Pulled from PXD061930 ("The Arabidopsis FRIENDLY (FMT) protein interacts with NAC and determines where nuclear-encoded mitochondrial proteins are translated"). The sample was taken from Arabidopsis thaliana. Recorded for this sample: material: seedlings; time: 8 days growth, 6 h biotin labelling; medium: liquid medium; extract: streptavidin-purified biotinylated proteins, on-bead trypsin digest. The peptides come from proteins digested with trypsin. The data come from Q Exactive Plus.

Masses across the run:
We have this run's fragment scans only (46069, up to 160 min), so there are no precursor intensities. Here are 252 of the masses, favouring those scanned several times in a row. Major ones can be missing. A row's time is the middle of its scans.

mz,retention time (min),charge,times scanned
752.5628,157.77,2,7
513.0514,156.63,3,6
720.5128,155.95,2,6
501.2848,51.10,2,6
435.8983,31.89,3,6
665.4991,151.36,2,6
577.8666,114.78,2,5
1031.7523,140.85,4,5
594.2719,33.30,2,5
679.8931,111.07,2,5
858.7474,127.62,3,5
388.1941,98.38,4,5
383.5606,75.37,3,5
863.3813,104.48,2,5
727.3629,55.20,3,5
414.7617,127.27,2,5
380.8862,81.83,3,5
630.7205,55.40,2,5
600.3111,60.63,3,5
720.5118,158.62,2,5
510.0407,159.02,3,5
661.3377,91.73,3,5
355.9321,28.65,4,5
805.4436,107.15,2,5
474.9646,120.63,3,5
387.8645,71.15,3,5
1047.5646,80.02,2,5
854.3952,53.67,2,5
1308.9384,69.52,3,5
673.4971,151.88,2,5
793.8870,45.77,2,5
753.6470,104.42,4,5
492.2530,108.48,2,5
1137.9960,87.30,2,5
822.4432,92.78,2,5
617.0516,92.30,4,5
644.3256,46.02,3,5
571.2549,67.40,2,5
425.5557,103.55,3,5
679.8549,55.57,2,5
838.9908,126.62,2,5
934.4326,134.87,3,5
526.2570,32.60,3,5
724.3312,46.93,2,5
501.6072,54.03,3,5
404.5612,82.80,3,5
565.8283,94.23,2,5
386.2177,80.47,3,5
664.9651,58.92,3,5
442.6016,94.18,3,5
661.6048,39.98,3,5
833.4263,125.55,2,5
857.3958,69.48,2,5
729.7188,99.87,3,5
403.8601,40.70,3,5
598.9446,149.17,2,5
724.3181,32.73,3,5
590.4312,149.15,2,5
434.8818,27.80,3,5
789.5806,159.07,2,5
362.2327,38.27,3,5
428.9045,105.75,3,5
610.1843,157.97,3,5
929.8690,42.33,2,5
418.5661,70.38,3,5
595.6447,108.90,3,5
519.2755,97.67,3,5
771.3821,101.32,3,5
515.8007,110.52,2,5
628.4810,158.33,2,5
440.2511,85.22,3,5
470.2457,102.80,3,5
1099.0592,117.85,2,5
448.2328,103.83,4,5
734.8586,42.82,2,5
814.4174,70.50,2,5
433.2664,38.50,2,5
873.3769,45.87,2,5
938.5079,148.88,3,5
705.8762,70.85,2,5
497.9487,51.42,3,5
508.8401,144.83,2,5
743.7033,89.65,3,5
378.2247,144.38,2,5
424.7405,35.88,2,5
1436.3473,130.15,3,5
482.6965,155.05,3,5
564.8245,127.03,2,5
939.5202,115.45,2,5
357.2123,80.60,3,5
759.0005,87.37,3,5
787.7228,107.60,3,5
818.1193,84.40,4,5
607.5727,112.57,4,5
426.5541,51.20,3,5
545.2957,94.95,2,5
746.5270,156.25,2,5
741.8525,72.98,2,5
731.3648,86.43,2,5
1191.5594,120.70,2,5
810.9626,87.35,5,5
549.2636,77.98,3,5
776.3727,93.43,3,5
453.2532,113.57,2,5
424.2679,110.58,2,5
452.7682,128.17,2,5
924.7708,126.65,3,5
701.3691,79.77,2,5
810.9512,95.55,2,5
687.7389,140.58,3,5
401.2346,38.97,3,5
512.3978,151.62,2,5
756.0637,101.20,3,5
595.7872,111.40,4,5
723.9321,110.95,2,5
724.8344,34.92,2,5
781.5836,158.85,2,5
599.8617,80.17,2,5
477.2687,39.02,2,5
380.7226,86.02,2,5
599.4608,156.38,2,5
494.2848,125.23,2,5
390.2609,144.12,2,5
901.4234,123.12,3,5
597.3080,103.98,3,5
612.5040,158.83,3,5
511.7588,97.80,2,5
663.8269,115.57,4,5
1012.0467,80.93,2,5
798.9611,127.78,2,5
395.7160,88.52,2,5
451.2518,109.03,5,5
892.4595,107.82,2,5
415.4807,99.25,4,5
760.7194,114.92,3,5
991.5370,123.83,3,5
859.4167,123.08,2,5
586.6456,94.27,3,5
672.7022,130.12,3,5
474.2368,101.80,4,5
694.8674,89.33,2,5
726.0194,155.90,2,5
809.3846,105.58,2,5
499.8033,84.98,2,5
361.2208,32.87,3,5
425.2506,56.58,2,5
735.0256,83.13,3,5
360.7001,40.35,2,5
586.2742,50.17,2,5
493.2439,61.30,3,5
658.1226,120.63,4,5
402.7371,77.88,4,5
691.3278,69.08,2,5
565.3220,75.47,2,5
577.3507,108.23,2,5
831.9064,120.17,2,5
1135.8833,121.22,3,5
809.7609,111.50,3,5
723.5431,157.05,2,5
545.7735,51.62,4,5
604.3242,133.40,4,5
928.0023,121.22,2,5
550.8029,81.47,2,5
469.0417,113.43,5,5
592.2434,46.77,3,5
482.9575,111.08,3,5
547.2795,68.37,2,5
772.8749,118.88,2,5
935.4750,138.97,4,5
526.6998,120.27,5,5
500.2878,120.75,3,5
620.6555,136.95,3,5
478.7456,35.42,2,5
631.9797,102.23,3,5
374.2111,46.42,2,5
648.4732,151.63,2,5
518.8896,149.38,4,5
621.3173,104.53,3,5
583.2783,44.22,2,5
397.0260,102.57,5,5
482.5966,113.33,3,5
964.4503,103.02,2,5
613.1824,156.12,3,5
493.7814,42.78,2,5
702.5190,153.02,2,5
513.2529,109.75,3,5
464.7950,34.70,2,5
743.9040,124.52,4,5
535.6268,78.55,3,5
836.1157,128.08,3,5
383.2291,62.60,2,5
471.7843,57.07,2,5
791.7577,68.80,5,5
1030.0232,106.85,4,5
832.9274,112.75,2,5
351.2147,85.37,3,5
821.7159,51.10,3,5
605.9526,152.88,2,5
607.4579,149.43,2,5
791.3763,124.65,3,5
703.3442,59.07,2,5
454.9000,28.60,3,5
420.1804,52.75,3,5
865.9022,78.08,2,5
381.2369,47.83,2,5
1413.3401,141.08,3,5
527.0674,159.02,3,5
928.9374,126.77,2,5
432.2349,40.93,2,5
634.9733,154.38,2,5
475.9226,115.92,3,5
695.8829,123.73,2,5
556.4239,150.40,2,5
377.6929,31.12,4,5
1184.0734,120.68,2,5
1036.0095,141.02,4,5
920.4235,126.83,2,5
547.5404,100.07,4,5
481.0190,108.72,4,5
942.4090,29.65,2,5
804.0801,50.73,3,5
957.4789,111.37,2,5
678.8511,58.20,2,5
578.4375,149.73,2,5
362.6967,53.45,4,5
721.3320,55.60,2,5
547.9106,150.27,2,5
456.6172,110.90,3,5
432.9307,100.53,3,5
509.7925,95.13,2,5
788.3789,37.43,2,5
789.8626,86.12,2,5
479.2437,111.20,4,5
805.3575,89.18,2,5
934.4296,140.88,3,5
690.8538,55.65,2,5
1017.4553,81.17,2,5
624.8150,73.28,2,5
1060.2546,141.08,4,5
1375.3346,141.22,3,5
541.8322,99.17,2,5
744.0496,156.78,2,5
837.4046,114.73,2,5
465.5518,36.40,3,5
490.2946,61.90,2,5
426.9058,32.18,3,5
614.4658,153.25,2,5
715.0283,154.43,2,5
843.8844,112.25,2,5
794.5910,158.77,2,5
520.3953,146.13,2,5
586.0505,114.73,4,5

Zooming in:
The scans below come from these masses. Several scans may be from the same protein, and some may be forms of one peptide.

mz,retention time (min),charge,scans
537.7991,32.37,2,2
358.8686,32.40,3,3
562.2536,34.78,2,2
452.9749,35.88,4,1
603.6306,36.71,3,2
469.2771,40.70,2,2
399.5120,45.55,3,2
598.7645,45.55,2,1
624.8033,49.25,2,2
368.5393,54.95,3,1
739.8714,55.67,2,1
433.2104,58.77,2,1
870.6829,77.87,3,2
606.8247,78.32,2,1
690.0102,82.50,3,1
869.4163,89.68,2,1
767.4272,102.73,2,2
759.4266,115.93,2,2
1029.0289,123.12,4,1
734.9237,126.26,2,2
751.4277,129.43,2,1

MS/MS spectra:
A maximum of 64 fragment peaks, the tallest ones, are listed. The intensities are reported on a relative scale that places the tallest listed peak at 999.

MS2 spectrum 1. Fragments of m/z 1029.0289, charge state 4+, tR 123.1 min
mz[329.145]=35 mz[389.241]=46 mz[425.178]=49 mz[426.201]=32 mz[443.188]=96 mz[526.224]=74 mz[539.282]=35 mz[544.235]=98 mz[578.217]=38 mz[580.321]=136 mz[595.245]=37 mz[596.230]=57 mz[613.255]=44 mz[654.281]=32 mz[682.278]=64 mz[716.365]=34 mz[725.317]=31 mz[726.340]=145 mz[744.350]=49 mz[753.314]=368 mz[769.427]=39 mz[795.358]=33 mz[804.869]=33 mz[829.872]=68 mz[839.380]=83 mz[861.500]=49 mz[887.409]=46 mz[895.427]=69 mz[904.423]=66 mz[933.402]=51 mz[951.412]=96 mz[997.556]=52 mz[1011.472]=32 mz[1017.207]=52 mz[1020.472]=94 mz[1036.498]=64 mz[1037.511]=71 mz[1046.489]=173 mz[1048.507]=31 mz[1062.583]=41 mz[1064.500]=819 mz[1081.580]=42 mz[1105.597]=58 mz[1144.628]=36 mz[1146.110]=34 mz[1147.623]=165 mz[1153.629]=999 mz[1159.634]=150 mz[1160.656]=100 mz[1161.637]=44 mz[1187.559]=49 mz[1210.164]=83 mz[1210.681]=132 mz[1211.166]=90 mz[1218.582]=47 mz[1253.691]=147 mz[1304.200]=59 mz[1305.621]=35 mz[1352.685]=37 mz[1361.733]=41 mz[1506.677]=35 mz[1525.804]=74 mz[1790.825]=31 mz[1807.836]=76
Peptide call: SDEVNHAPTIPGSSNTSLPSQSNAPRPLVPPGFASTILEK
Reliability: probable, 90%
From: Chorismate synthase (CBE1, Q56YR0)
Annotation:
329.145 internal PGSS
389.241 y3
443.188 internal PGSSN
544.235 internal PGSSNT
580.321 y11^2
654.281 a6
682.278 b6
725.317 a7
753.314 b7
769.427 y22^3
795.358 b16-18^2
839.380 b17-17^2
861.500 y16^2
895.427 b18-18^2
904.423 b18^2
933.402 b9-18
951.412 b9
997.556 y19^2
1017.207 y30^3
1036.498 a10
1037.511 a10 iso1
1046.489 b10-18
1062.583 y10
1064.500 b10
1144.628 y34^3
1153.629 y22^2
1159.634 y11
1187.559 b24-18^2
1210.164 y23^2
1218.582 b12
1253.691 y24^2
1304.200 y25^2
1305.621 b13
1506.677 b15
1790.825 b18-17
1807.836 b18

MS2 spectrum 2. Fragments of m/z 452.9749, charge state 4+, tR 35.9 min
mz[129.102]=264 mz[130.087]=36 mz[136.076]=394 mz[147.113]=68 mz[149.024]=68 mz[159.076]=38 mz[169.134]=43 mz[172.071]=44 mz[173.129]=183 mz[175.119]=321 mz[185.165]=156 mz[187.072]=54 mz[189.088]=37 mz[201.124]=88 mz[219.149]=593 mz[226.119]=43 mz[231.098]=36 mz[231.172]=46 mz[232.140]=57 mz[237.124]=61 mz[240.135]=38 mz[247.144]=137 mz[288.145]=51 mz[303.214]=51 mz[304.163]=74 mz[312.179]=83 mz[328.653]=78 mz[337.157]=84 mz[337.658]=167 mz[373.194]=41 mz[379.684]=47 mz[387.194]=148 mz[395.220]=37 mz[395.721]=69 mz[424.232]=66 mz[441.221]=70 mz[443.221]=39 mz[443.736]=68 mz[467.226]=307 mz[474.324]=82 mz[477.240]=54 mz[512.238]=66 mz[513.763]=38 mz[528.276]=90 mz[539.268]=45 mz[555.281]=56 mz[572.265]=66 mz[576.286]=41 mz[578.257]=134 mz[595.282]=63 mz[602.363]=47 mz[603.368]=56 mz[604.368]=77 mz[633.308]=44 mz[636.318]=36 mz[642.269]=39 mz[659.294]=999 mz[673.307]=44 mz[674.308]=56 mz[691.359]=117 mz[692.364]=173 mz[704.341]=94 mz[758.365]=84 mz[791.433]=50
Peptide call: KQGEKPQTETSQYER
Reliability: probable, 90%
From: Chorismate synthase (CBE1, Q56YR0)
Annotation:
136.076 immonium Y
175.119 y1
240.135 b2-17
304.163 y2
443.221 b4
467.226 y3
513.763 b9^2
555.281 b10-18^2
578.257 y4-17
595.282 y4

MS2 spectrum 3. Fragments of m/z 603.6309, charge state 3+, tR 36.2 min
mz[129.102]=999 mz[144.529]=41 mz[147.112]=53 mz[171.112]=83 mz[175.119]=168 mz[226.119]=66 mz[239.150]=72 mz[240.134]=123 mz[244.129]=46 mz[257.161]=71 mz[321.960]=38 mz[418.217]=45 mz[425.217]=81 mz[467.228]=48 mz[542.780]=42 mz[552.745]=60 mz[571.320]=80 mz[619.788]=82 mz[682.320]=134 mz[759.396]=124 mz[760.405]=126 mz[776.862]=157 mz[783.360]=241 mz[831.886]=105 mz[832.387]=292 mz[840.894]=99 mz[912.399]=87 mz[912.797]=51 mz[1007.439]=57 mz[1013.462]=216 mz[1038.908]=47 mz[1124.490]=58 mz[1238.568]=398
Peptide call: KQGEKPQTETSQYER
Reliability: secure, 99%
From: Chorismate synthase (CBE1, Q56YR0)
Annotation:
175.119 y1
226.119 internal PQ
239.150 b2-18
240.134 b2-17
257.161 b2
425.217 b4-18
467.228 y3
571.320 b5
619.788 y10^2
682.320 y5
776.862 y13^2
783.360 y6
831.886 y14-18^2
832.387 y14-17^2
840.894 y14^2
912.399 y7
1013.462 y8
1124.490 y9-17
1238.568 y10

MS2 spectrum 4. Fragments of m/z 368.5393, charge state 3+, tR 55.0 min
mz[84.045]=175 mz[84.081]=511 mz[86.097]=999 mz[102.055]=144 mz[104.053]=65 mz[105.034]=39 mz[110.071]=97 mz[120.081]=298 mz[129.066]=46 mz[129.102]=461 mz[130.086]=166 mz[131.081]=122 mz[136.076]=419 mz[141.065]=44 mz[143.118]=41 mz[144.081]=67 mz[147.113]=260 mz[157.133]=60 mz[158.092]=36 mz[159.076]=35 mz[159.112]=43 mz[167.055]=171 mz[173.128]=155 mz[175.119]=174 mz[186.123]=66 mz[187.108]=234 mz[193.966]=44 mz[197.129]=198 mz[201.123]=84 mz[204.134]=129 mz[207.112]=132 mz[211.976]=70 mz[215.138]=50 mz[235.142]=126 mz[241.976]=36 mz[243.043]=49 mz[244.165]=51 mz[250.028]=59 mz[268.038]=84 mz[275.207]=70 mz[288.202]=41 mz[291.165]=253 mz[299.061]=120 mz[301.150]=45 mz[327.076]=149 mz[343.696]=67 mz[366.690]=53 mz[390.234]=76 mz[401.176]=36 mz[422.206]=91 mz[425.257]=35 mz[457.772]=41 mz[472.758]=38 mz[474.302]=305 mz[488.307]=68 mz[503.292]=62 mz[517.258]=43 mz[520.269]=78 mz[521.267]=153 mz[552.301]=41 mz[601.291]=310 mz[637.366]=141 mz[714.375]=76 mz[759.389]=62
Peptide call: SIREDIVSGK
Reliability: secure, 99%
From: Peptidyl-prolyl cis-trans isomerase Pin1 (PIN1, Q9SL42)
Annotation:
84.045 immonium E-18
84.081 immonium K-17
86.097 immonium L/I
102.055 immonium E
129.102 y1-18
130.086 y1-17
147.113 y1
173.128 a2
186.123 y2-18
187.108 y2-17
201.123 b2
204.134 y2
291.165 y3
301.150 b5^2
390.234 y4
401.176 internal RED
552.301 prec^2
601.291 b5
714.375 b6

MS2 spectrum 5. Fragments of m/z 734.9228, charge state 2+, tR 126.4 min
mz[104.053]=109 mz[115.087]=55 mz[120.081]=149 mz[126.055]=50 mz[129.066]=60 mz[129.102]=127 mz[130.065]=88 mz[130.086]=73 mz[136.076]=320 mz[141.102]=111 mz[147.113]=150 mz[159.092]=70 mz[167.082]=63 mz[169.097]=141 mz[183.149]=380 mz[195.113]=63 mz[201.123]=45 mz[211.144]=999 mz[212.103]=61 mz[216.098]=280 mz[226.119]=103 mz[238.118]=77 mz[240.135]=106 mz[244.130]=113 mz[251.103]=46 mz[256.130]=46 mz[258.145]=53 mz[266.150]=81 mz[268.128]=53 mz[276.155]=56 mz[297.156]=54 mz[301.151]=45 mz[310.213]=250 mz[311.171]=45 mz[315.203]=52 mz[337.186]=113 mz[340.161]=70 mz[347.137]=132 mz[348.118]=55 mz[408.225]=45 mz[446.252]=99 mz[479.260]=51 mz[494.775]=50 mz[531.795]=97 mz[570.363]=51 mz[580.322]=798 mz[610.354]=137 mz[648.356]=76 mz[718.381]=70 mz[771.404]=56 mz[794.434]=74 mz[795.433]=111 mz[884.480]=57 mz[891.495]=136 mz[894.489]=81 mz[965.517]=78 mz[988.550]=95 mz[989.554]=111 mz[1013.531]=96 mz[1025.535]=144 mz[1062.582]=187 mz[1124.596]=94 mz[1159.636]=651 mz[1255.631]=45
Compared with scan 1, this peptide measures about 2644.26 Da lighter. The peaks in common include scan 1's y10, y11 and y11^2.
Peptide call: PLVPPGFASTILEK
Reliability: probable, 90%
From: Chorismate synthase (CBE1, Q56YR0)
Annotation:
120.081 immonium F
129.102 y1-18
130.086 y1-17
147.113 y1
183.149 a2
195.113 internal PP
211.144 b2
258.145 y2-18
276.155 y2
310.213 b3
531.795 y10^2
580.322 y11^2
1062.582 y10
1159.636 y11

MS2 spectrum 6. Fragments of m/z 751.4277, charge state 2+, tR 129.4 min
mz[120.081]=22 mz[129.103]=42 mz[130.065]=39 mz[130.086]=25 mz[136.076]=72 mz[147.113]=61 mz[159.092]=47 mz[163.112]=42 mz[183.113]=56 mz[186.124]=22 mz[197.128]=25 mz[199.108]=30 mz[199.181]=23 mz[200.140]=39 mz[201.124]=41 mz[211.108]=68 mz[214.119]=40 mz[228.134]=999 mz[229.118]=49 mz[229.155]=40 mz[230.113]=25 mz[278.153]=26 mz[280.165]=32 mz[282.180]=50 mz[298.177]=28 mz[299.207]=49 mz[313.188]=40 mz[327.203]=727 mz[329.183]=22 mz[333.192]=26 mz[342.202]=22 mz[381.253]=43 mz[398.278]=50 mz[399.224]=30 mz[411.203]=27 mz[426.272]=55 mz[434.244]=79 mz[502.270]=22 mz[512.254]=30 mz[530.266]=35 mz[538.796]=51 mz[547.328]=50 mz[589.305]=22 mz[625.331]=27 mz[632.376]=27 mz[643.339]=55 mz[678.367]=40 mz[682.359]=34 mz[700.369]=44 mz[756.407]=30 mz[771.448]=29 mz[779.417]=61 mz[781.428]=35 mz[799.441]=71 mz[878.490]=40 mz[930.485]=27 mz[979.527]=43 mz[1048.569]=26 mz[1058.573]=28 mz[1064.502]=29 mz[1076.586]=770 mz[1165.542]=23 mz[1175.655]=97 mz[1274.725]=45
Peptide call: LNVVPTVTMLGVMK
Reliability: secure, 99%
From: V-type proton ATPase subunit D (VHA-D, Q9XGM1)
Annotation:
129.103 y1-18
130.086 y1-17
147.113 y1
183.113 internal TV-18
186.124 internal NV-28
197.128 internal VP
199.108 internal PT
200.140 a2
201.124 internal TV
211.108 b2-17
214.119 internal NV
228.134 b2
278.153 y2
280.165 internal VPT-18
298.177 internal VPT
299.207 a3
313.188 internal NVV
327.203 b3
398.278 a4
399.224 internal PTVT
426.272 b4
434.244 y4
530.266 internal PTVTM
538.796 y10^2
547.328 y5
678.367 y6
779.417 y7
878.490 y8
979.527 y9
1058.573 y10-18
1076.586 y10
1175.655 y11
1274.725 y12

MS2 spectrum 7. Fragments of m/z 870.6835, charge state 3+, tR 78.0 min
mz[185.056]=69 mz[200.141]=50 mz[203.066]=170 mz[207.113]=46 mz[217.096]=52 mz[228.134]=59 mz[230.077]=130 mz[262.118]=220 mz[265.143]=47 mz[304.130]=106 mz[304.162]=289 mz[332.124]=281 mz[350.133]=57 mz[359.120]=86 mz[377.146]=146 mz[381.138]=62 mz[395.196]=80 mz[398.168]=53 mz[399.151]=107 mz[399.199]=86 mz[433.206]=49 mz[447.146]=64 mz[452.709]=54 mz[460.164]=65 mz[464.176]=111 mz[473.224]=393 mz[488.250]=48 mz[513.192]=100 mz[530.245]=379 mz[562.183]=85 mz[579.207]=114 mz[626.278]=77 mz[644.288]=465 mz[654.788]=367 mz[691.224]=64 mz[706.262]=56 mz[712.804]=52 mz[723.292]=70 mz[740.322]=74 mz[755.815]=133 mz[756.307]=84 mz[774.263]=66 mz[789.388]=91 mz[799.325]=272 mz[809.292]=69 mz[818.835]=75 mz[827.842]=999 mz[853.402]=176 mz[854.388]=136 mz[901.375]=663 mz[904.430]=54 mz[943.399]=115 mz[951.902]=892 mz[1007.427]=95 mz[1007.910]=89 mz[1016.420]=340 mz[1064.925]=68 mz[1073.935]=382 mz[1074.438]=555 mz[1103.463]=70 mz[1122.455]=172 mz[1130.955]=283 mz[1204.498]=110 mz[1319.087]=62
Peptide call: DSFNDETFGSSDSTSEDRAEEER
Reliability: secure, 99%
From: Chorismate synthase (CBE1, Q56YR0)
Annotation:
185.056 b2-18
203.066 b2
230.077 internal ND
262.118 internal FN
304.162 y2
332.124 b3-18
350.133 b3
359.120 internal NDE
377.146 internal FND
395.196 y6^2
433.206 y3
447.146 b4-17
452.709 y7^2
460.164 internal NDET
464.176 b4
562.183 b5-17
579.207 b5
654.788 y11^2
691.224 b6-17
755.815 y13^2
789.388 y6
799.325 y14^2
809.292 b7
818.835 y15-18^2
827.842 y15^2
901.375 y16^2
943.399 y17-17^2
951.902 y17^2
1007.427 y18-18^2
1007.910 y18-17^2
1016.420 y18^2
1064.925 y19-18^2
1073.935 y19^2
1074.438 y19^2 iso1
1103.463 y9-17
1122.455 y20-17^2
1130.955 y20^2
1204.498 y21^2

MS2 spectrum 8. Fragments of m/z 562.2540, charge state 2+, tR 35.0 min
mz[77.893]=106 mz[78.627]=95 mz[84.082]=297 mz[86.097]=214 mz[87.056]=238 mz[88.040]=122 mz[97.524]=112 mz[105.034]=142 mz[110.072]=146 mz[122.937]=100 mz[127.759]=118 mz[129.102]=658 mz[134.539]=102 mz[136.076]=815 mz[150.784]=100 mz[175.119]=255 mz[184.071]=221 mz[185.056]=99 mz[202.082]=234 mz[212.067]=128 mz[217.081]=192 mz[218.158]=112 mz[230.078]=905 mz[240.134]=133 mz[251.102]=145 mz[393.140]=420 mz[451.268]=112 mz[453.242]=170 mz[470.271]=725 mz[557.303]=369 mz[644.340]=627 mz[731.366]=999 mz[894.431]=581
Peptide call: NDYSSSPPTR
Reliability: secure, 99%
From: Chorismate synthase (CBE1, Q56YR0)
Annotation:
87.056 a1
88.040 immonium D
136.076 immonium Y
175.119 y1
202.082 a2
212.067 b2-18
230.078 b2
251.102 internal YS
393.140 b3
453.242 y4-17
470.271 y4
557.303 y5
644.340 y6
731.366 y7
894.431 y8

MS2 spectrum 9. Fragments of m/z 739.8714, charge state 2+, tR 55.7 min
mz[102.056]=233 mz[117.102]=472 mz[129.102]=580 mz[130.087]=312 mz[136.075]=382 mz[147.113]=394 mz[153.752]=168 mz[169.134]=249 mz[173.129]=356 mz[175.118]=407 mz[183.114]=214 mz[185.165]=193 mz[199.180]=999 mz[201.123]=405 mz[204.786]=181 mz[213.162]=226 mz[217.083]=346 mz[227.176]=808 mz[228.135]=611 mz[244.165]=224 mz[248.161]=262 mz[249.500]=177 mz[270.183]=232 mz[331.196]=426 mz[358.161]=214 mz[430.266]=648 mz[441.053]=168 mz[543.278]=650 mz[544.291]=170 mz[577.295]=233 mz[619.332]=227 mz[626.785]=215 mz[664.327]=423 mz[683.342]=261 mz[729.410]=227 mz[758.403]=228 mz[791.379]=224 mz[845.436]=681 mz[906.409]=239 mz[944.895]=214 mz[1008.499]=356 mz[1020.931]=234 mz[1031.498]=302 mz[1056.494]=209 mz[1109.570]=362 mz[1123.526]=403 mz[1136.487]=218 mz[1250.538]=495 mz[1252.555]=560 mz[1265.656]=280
Peptide call: LLEDYSSKPDSPK
Reliability: secure, 99%
From: UDP-glycosyltransferase 71B7 (UGT71B7, Q9LSY5)
Annotation:
102.056 immonium E
129.102 y1-18
130.087 y1-17
136.075 immonium Y
147.113 y1
199.180 a2
227.176 b2
244.165 y2
331.196 y3
358.161 internal LED
543.278 y5
626.785 y11^2
758.403 y7
845.436 y8
1008.499 y9
1123.526 y10

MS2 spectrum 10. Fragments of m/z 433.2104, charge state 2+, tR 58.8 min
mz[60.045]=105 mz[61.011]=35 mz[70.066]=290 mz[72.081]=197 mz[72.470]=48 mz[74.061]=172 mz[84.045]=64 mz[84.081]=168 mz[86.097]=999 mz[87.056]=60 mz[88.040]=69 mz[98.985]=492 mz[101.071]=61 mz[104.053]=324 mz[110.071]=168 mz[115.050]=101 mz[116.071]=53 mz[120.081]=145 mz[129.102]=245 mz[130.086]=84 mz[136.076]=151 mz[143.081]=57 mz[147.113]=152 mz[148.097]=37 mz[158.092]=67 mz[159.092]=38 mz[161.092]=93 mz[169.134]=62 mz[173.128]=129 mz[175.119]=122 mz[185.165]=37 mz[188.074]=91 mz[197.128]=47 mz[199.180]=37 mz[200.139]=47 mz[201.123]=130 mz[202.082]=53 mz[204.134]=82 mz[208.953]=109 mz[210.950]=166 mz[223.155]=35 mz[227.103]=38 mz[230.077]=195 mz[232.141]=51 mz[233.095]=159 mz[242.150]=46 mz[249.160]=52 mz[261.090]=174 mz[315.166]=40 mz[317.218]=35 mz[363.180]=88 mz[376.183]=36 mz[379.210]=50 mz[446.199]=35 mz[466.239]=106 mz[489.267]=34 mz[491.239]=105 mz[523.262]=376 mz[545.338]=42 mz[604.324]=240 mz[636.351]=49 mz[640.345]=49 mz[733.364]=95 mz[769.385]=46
Peptide call: GGDLGSFGR
Reliability: secure, 99%
From: Peptidyl-prolyl cis-trans isomerase Pin1 (PIN1, Q9SL42)
Annotation:
60.045 immonium S
86.097 immonium L/I
87.056 a2
88.040 immonium D
115.050 b2
120.081 immonium F
158.092 y1-17
175.119 y1
202.082 a3
230.077 b3
232.141 y2
379.210 y3
466.239 y4
523.262 y5
636.351 y6
733.364 y7-18

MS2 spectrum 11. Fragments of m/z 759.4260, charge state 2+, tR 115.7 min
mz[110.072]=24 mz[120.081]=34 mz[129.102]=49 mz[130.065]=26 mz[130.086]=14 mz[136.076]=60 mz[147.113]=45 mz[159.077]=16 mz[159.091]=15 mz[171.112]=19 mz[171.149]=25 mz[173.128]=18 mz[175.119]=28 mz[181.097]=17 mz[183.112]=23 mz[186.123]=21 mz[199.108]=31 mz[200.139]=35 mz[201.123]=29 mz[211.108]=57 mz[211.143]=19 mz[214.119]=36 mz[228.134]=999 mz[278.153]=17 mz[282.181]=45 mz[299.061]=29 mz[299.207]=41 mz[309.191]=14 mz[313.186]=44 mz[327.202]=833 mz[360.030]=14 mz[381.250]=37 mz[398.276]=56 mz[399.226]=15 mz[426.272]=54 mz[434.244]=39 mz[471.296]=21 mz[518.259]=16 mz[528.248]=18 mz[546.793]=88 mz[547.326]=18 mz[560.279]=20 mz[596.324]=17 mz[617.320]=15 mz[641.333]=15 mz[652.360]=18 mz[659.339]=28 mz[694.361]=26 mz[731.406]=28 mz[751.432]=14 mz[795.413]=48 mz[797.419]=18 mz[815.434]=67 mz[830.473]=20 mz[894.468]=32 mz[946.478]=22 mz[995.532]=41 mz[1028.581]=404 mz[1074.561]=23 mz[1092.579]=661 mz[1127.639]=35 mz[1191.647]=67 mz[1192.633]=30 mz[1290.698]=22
Against scan 6, this peptide measures about 16.00 Da heavier. Recurring here: scan 6's b2, b3, b4, y1, y2, y4 and y5. Shifted by that mass, divided by the ion's charge: scan 6's y6 to 694.361, y7 to 795.413, y9 to 995.532, y10 to 1092.579, y10^2 to 546.793.
Peptide call: LNVVPTVTM[+15.9949]LGVMK
Reliability: secure, 99%
From: V-type proton ATPase subunit D (VHA-D, Q9XGM1)
Annotation:
129.102 y1-18
130.086 y1-17
147.113 y1
171.112 internal LG
173.128 internal TV-28
181.097 internal PT-18
183.112 internal TV-18
186.123 internal NV-28
199.108 internal PT
200.139 a2
201.123 internal TV
211.108 b2-17
214.119 internal NV
228.134 b2
278.153 y2
299.207 a3
309.191 b3-18
313.186 internal NVV
327.202 b3
398.276 a4
399.226 internal PTVT
426.272 b4
434.244 y4
546.793 y10^2
547.326 y5
596.324 y11^2
659.339 internal PTVTM[+15.9949]L
694.361 y6
795.413 y7
995.532 y9
1028.581 y10-64
1074.561 y10-18
1092.579 y10
1191.647 y11

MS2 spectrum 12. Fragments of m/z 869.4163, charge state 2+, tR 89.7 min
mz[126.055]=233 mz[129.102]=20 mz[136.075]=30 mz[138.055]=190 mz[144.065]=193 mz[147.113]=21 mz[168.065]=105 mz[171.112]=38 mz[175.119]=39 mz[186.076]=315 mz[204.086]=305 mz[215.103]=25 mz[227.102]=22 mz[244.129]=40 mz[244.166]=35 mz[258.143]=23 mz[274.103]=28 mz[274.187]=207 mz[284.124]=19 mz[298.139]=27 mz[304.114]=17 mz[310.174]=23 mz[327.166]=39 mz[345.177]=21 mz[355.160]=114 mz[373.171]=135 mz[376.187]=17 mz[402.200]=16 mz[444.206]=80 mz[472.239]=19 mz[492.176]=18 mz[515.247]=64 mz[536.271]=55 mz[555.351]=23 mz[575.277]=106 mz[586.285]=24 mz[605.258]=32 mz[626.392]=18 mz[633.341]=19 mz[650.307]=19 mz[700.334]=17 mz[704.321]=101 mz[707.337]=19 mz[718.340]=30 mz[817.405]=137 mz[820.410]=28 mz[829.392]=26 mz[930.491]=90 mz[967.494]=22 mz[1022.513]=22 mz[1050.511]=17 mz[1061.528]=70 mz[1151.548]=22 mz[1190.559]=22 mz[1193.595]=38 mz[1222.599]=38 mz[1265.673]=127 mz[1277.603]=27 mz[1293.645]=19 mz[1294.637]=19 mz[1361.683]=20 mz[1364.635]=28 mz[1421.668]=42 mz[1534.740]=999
Peptide call: IGSSEMLIEGEDVR and O-linked sugar of composition HexNAc1 (+203.079 Da), position not fixed by the fragments
Reliability: probable, 90%
From: Chorismate synthase (CBE1, Q56YR0)
Annotation:
138.055 HexNAc fragment
144.065 HexNAc fragment
168.065 HexNAc-2H2O
171.112 b2
175.119 y1
186.076 HexNAc-H2O
204.086 HexNAc
215.103 internal DV
258.143 b3
274.187 y2
304.114 internal SSE
327.166 b4-18
345.177 b4
575.277 y5
605.258 b6
700.334 b7-18
704.321 y6
718.340 b7
817.405 y7
930.491 y8
1061.528 y9
1277.603 y11
1364.635 y12
1421.668 y13
1534.740 Y0

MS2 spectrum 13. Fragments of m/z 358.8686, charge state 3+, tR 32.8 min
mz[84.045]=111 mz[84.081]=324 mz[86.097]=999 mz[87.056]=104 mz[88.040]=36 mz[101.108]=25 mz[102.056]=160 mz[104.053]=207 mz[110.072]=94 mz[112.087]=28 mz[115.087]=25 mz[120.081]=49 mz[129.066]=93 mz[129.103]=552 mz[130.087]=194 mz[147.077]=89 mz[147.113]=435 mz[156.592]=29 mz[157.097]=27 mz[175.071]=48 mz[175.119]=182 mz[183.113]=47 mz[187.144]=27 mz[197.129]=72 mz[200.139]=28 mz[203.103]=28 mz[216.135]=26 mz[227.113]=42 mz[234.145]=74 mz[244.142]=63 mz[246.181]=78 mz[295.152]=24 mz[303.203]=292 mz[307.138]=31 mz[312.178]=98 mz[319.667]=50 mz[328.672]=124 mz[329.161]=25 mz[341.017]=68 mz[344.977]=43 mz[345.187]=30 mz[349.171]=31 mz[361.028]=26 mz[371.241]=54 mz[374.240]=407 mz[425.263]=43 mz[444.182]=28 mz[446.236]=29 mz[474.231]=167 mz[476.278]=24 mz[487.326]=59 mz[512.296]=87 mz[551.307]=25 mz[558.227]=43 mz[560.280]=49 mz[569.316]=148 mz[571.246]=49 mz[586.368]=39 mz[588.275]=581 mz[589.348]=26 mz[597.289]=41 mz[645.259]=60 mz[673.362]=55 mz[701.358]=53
Peptide call: SRTENIAGVK
Reliability: secure, 99%
From: V-type proton ATPase subunit D (VHA-D, Q9XGM1)
Annotation:
84.045 immonium E-18
84.081 immonium K-17
86.097 immonium L/I
87.056 immonium N
101.108 immonium K
102.056 immonium E
112.087 immonium R-17
129.066 internal AG
129.103 y1-18
130.087 y1-17
147.113 y1
157.097 internal GV
227.113 b2-17
244.142 b2
246.181 y2
303.203 y3
345.187 b3
374.240 y4
446.236 a4
474.231 b4
487.326 y5
560.280 a5
571.246 b5-17
588.275 b5
673.362 a6
701.358 b6

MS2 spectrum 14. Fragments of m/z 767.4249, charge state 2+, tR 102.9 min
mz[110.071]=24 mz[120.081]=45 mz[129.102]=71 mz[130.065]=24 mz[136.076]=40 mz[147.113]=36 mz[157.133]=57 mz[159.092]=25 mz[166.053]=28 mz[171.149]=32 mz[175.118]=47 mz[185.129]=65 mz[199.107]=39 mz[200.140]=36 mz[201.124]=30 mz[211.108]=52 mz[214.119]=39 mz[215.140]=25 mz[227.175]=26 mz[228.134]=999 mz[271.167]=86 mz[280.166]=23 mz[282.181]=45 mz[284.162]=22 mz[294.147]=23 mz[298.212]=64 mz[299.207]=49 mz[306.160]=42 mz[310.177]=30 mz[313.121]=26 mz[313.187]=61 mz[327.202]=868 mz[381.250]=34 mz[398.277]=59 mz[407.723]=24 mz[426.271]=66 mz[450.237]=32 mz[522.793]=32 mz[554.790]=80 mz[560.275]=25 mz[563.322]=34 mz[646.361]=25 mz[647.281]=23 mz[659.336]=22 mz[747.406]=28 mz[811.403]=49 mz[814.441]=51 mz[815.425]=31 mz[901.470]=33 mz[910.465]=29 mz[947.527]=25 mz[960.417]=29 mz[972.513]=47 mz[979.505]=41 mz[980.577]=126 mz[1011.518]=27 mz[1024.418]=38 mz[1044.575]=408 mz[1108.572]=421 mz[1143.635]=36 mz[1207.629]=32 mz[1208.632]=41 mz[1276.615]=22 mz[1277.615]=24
Compared with scan 11, the neutral mass is about 16.00 Da heavier. Recurring here: scan 11's b2, b3, b4 and y1. Moved by the same mass: that scan's y2 to 294.147, y4 to 450.237, y5 to 563.322, y7 to 811.403, y9 to 1011.518.
Peptide call: LNVVPTVTM[+15.9949]LGVM[+15.9949]K
Reliability: secure, 99%
From: V-type proton ATPase subunit D (VHA-D, Q9XGM1)
Annotation:
129.102 y1-18
147.113 y1
199.107 internal PT
200.140 a2
201.124 internal TV
211.108 b2-17
214.119 internal NV
228.134 b2
294.147 y2
299.207 a3
310.177 b3-17
313.187 internal NVV
327.202 b3
398.277 a4
426.271 b4
450.237 y4
522.793 y10-64^2
554.790 y10^2
563.322 y5
646.361 y6-64
747.406 y7-64
811.403 y7
910.465 y8
947.527 y9-64
1011.518 y9
1044.575 y10-64
1108.572 y10
1143.635 y11-64

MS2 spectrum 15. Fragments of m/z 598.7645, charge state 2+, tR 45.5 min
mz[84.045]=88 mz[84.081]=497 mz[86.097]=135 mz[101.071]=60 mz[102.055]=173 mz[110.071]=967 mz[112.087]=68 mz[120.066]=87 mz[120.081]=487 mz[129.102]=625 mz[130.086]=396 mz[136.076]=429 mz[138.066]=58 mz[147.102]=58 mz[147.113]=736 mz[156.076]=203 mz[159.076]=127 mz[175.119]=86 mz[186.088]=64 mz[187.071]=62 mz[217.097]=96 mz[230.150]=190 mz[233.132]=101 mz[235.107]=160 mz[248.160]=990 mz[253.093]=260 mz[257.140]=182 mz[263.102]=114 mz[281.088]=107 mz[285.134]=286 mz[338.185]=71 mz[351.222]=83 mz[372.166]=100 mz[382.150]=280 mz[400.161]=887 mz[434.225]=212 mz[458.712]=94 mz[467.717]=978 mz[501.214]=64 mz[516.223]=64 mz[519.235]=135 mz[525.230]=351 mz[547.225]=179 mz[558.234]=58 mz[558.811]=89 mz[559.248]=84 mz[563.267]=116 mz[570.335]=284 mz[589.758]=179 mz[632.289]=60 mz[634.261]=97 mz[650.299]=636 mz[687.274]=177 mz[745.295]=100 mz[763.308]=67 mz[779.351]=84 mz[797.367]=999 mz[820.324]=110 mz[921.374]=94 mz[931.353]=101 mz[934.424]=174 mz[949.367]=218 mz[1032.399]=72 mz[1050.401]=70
Peptide call: FDHFSEGETK
Reliability: secure, 99%
From: V-type proton ATPase subunit D (VHA-D, Q9XGM1)
Annotation:
84.045 immonium E-18
84.081 immonium K-17
102.055 immonium E
110.071 immonium H
120.081 immonium F
129.102 y1-18
130.086 y1-17
147.113 y1
159.076 internal EG-28
187.071 internal EG
230.150 y2-18
235.107 a2
248.160 y2
253.093 internal DH
257.140 internal HF-28
263.102 b2
285.134 internal HF
372.166 a3
400.161 b3
434.225 y4
458.712 y8-18^2
467.717 y8^2
516.223 y9-18^2
519.235 a4
525.230 y9^2
547.225 b4
563.267 y5
589.758 prec-18^2
632.289 y6-18
634.261 b5
650.299 y6
745.295 b6-18
763.308 b6
779.351 y7-18
797.367 y7
820.324 b7
921.374 a8
931.353 b8-18
934.424 y8
949.367 b8
1032.399 b9-18

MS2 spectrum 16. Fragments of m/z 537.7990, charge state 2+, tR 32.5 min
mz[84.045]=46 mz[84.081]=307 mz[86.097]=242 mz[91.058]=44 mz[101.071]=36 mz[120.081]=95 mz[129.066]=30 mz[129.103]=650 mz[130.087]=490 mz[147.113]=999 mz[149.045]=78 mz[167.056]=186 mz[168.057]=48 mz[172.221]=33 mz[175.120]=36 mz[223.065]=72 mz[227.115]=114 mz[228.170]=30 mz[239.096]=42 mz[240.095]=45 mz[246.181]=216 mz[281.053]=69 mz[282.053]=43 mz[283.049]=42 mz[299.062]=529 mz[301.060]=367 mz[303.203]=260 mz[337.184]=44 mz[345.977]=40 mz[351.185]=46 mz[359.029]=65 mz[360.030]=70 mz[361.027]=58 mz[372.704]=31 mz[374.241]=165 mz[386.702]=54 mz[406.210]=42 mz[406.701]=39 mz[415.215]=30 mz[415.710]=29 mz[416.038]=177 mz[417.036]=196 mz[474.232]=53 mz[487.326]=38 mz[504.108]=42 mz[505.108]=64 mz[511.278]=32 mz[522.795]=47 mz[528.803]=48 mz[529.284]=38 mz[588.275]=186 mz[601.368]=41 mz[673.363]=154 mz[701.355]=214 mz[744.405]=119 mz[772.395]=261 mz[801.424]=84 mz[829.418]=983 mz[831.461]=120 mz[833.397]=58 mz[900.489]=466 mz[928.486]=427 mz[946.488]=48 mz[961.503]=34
Same neutral mass as scan 13, in a different charge state and at about the same time. Recurring here: scan 13's b4, b5, b6, y1, y2, y3, y4 and y5.
Peptide call: SRTENIAGVK
Reliability: secure, 99%
From: V-type proton ATPase subunit D (VHA-D, Q9XGM1)
Annotation:
84.045 immonium E-18
84.081 immonium K-17
86.097 immonium L/I
101.071 internal AG-28
129.066 internal AG
129.103 y1-18
130.087 y1-17
147.113 y1
227.115 b2-17
228.170 y2-18
246.181 y2
303.203 y3
351.185 b6^2
374.241 y4
386.702 b7^2
406.210 b8-18^2
406.701 b8-17^2
415.215 b8^2
474.232 b4
487.326 y5
529.284 prec-17^2
588.275 b5
601.368 y6
673.363 a6
701.355 b6
744.405 a7
772.395 b7
801.424 a8
829.418 b8
831.461 y8
900.489 a9
928.486 b9

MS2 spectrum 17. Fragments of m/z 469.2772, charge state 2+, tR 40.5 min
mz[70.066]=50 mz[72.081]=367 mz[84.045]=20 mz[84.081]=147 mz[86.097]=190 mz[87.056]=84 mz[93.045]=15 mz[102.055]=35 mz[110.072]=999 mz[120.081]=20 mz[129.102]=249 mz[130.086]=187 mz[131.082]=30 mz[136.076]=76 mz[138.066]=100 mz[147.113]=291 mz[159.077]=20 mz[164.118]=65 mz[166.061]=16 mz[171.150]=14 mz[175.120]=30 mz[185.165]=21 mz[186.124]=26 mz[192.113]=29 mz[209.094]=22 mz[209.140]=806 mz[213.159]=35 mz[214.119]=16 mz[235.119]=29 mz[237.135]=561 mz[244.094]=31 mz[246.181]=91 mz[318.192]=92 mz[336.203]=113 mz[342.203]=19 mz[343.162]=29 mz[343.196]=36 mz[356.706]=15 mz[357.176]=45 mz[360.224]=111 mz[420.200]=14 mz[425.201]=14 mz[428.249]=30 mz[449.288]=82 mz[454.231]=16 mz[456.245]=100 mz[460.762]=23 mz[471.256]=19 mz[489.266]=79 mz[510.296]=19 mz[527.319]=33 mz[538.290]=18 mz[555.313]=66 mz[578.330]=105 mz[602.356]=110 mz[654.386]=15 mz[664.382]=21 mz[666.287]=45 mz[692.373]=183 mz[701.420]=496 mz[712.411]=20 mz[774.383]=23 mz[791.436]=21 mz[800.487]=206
Peptide call: HVVLENVK
Reliability: secure, 99%
From: V-type proton ATPase subunit D (VHA-D, Q9XGM1)
Annotation:
72.081 immonium V
84.045 immonium E-18
84.081 immonium K-17
86.097 immonium L/I
87.056 immonium N
102.055 immonium E
110.072 immonium H
129.102 y1-18
130.086 y1-17
147.113 y1
185.165 internal VL-28
186.124 internal NV-28
209.140 a2
213.159 internal VL
214.119 internal NV
237.135 b2
244.094 internal EN
246.181 y2
318.192 b3-18
336.203 b3
342.203 internal VLE
343.162 internal ENV
343.196 y3-17
357.176 internal LEN
360.224 y3
449.288 b4
456.245 internal VLEN
460.762 prec-17^2
471.256 y4-18
489.266 y4
578.330 b5
602.356 y5
664.382 a6
692.373 b6
701.420 y6
791.436 b7
800.487 y7

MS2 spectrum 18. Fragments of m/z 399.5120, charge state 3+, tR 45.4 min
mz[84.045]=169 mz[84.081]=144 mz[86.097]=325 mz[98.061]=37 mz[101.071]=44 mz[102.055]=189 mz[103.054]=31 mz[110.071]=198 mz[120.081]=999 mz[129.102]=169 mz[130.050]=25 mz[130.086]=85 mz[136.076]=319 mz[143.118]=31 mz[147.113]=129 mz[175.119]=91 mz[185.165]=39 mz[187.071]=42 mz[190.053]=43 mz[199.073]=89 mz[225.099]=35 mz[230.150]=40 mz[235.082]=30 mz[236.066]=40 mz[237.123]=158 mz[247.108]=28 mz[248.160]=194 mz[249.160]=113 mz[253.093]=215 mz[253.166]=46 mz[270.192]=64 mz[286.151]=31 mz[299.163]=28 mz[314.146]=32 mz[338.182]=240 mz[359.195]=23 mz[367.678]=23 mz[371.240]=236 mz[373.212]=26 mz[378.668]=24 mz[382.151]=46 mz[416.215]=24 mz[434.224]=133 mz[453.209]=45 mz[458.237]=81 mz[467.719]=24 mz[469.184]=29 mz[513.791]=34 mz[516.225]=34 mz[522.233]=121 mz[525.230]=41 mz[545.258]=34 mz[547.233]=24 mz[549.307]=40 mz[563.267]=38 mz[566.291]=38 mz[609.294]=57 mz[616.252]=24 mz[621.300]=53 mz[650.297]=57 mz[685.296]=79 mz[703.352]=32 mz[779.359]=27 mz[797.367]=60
The same neutral mass as scan 15, at another charge and at about the same time. Shared peaks include scan 15's y1, y2, y4, y5, y6, y7, y8^2 and y9^2.
Peptide call: FDHFSEGETK
Reliability: secure, 99%
From: V-type proton ATPase subunit D (VHA-D, Q9XGM1)
Annotation:
84.045 immonium E-18
84.081 immonium K-17
102.055 immonium E
110.071 immonium H
120.081 immonium F
129.102 y1-18
130.086 y1-17
147.113 y1
230.150 y2-18
248.160 y2
359.195 y3-18
382.151 b6^2
416.215 y4-18
434.224 y4
467.719 y8^2
516.225 y9-18^2
525.230 y9^2
545.258 y5-18
547.233 b4
563.267 y5
616.252 b5-18
650.297 y6
779.359 y7-18
797.367 y7

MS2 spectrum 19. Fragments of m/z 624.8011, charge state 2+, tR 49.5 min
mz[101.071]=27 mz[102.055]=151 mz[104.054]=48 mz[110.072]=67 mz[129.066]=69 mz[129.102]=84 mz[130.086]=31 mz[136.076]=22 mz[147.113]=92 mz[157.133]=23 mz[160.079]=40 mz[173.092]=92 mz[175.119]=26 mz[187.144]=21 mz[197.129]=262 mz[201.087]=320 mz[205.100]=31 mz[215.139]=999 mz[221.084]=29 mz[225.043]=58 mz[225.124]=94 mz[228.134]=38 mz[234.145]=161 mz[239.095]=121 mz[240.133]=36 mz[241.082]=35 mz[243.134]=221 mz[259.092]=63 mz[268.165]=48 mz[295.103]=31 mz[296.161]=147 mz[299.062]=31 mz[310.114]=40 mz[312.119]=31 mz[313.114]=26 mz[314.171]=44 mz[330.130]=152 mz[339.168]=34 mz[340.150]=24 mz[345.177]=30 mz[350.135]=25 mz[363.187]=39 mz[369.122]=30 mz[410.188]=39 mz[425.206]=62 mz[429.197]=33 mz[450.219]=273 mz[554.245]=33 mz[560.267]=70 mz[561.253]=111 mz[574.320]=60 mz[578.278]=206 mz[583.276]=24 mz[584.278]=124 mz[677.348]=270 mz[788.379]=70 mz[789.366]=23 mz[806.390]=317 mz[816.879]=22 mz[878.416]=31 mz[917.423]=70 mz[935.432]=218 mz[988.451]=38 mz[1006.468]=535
Peptide call: EIAEEVQSESK
Reliability: secure, 99%
From: Coatomer subunit beta'-3 (At3g15980, Q8L828)
Annotation:
101.071 immonium Q
102.055 a1
129.102 y1-18
130.086 y1-17
147.113 y1
173.092 internal AE-28
201.087 internal AE
215.139 a2
225.124 b2-18
228.134 internal VQ
234.145 y2
241.082 internal EE-18
243.134 b2
259.092 internal EE
296.161 b3-18
312.119 internal AEE-18
314.171 b3
330.130 internal AEE
345.177 y3-18
363.187 y3
425.206 b4-18
429.197 internal AEEV
450.219 y4
554.245 b5-18
560.267 y5-18
561.253 y5-17
578.278 y5
677.348 y6
788.379 y7-18
789.366 y7-17
806.390 y7
917.423 y8-18
935.432 y8
988.451 y9-18
1006.468 y9

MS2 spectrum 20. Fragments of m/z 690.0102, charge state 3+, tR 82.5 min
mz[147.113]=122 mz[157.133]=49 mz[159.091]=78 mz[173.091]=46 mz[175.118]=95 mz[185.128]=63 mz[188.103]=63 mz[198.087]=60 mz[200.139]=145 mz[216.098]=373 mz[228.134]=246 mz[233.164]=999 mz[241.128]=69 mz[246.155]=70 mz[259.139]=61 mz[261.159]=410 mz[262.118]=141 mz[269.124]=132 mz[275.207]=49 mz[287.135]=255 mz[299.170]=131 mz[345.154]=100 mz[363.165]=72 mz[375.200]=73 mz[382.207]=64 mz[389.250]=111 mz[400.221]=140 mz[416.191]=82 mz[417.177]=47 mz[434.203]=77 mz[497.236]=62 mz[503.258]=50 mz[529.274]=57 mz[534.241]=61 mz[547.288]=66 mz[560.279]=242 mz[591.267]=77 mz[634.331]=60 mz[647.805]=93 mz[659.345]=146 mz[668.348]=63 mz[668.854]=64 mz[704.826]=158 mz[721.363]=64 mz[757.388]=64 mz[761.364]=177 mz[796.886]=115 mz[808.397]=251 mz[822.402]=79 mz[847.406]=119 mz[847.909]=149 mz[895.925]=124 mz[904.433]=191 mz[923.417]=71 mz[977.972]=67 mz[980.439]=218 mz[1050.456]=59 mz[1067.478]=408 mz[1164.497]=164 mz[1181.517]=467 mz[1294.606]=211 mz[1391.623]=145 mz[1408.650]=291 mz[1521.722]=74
Peptide call: IFNTAINLNSGDSSNMNKK
Reliability: secure, 99%
From: Chorismate synthase (CBE1, Q56YR0)
Annotation:
147.113 y1
157.133 internal AI-28
173.091 internal TA
185.128 internal AI
188.103 internal NT-28
198.087 internal NT-18
200.139 internal IN-28
216.098 internal NT
228.134 internal IN
233.164 a2
261.159 b2
262.118 internal FN
269.124 internal NTA-18
275.207 y2
287.135 internal NTA
299.170 internal AIN
345.154 internal FNT-18
363.165 internal FNT
375.200 b3
389.250 y3
400.221 internal NTAI
434.203 internal FNTA
503.258 y4-17
529.274 b5-18
534.241 y10^2
547.288 b5
591.267 y11^2
634.331 y5
647.805 y12^2
704.826 y13^2
721.363 y6
757.388 b7-17
761.364 y14^2
796.886 y15^2
808.397 y7
847.406 y16^2
847.909 y16^2 iso1
895.925 y17-17^2
904.433 y17^2
923.417 y8
977.972 y18^2
980.439 y9
1050.456 y10-17
1067.478 y10
1164.497 y11-17
1181.517 y11
1294.606 y12
1391.623 y13-17
1408.650 y13
1521.722 y14

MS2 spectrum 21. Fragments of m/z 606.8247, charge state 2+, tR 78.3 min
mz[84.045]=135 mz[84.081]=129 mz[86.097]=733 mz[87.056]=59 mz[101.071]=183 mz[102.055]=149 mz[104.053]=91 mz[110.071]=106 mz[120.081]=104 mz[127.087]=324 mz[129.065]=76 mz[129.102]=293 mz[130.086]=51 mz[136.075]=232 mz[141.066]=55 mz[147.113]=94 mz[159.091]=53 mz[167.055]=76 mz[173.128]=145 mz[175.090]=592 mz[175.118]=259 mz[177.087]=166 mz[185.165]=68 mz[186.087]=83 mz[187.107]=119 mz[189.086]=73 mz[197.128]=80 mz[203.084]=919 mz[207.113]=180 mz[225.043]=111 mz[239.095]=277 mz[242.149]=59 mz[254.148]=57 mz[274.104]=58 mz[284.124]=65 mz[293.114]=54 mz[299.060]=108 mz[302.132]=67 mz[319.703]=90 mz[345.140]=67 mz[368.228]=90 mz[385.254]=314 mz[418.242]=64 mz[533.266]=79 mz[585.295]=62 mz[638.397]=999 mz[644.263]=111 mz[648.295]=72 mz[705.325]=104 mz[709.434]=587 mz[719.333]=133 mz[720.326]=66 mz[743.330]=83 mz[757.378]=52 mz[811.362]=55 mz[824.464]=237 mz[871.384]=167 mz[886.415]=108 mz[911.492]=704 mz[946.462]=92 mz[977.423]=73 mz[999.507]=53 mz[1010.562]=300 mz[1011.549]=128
Peptide call: AMVSDAPGVPLR
Reliability: secure, 99%
From: Chorismate synthase (CBE1, Q56YR0)
Annotation:
86.097 immonium L/I
104.053 immonium M
175.090 a2
175.118 y1
187.107 internal VS
197.128 internal VP
203.084 b2
254.148 internal PGV
274.104 internal SDA
284.124 internal DAP
302.132 internal VSD
319.703 y6^2
368.228 y3-17
385.254 y3
638.397 y6
709.434 y7
824.464 y8
911.492 y9
1010.562 y10

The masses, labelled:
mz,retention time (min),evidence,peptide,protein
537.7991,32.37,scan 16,SRTENIAGVK,VHA-D
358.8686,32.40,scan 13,SRTENIAGVK,VHA-D
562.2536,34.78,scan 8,NDYSSSPPTR,CBE1
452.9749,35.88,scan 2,KQGEKPQTETSQYER,CBE1
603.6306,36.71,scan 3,KQGEKPQTETSQYER,CBE1
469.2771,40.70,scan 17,HVVLENVK,VHA-D
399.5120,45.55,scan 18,FDHFSEGETK,VHA-D
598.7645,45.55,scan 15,FDHFSEGETK,VHA-D
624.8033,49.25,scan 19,EIAEEVQSESK,At3g15980
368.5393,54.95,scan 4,SIREDIVSGK,PIN1
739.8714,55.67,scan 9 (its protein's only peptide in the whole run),LLEDYSSKPDSPK,UGT71B7 (rests on one peptide)
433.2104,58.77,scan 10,GGDLGSFGR,PIN1
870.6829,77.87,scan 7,DSFNDETFGSSDSTSEDRAEEER,CBE1
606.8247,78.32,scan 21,AMVSDAPGVPLR,CBE1
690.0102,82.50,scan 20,IFNTAINLNSGDSSNMNKK,CBE1
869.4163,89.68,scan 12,"IGSSEMLIEGEDVR plus O-linked sugar of composition HexNAc1 (+203.079 Da), site not determined",CBE1
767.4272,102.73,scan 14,LNVVPTVTM[+15.9949]LGVM[+15.9949]K,VHA-D
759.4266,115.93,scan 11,LNVVPTVTM[+15.9949]LGVMK,VHA-D
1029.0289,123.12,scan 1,SDEVNHAPTIPGSSNTSLPSQSNAPRPLVPPGFASTILEK,CBE1
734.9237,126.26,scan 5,PLVPPGFASTILEK,CBE1
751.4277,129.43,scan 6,LNVVPTVTMLGVMK,VHA-D

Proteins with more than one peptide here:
- Scans 1, 2, 3, 5, 7, 8, 12, 20 and 21: 8 peptides of Chorismate synthase (CBE1, Q56YR0). These scans cover residues 84-93, 204-226, 277-331, 358-371, 445-463 and 690-701 of its 991 residues.
- Scans 4 and 10: 2 peptides of Peptidyl-prolyl cis-trans isomerase Pin1 (PIN1, Q9SL42). These scans cover residues 47-56 and 75-83 of its 119 residues.
- Scans 6, 11, 13, 14, 15, 16, 17 and 18: 4 peptides of V-type proton ATPase subunit D (VHA-D, Q9XGM1). These scans cover residues 8-21, 83-90, 98-107 and 111-120 of its 261 residues.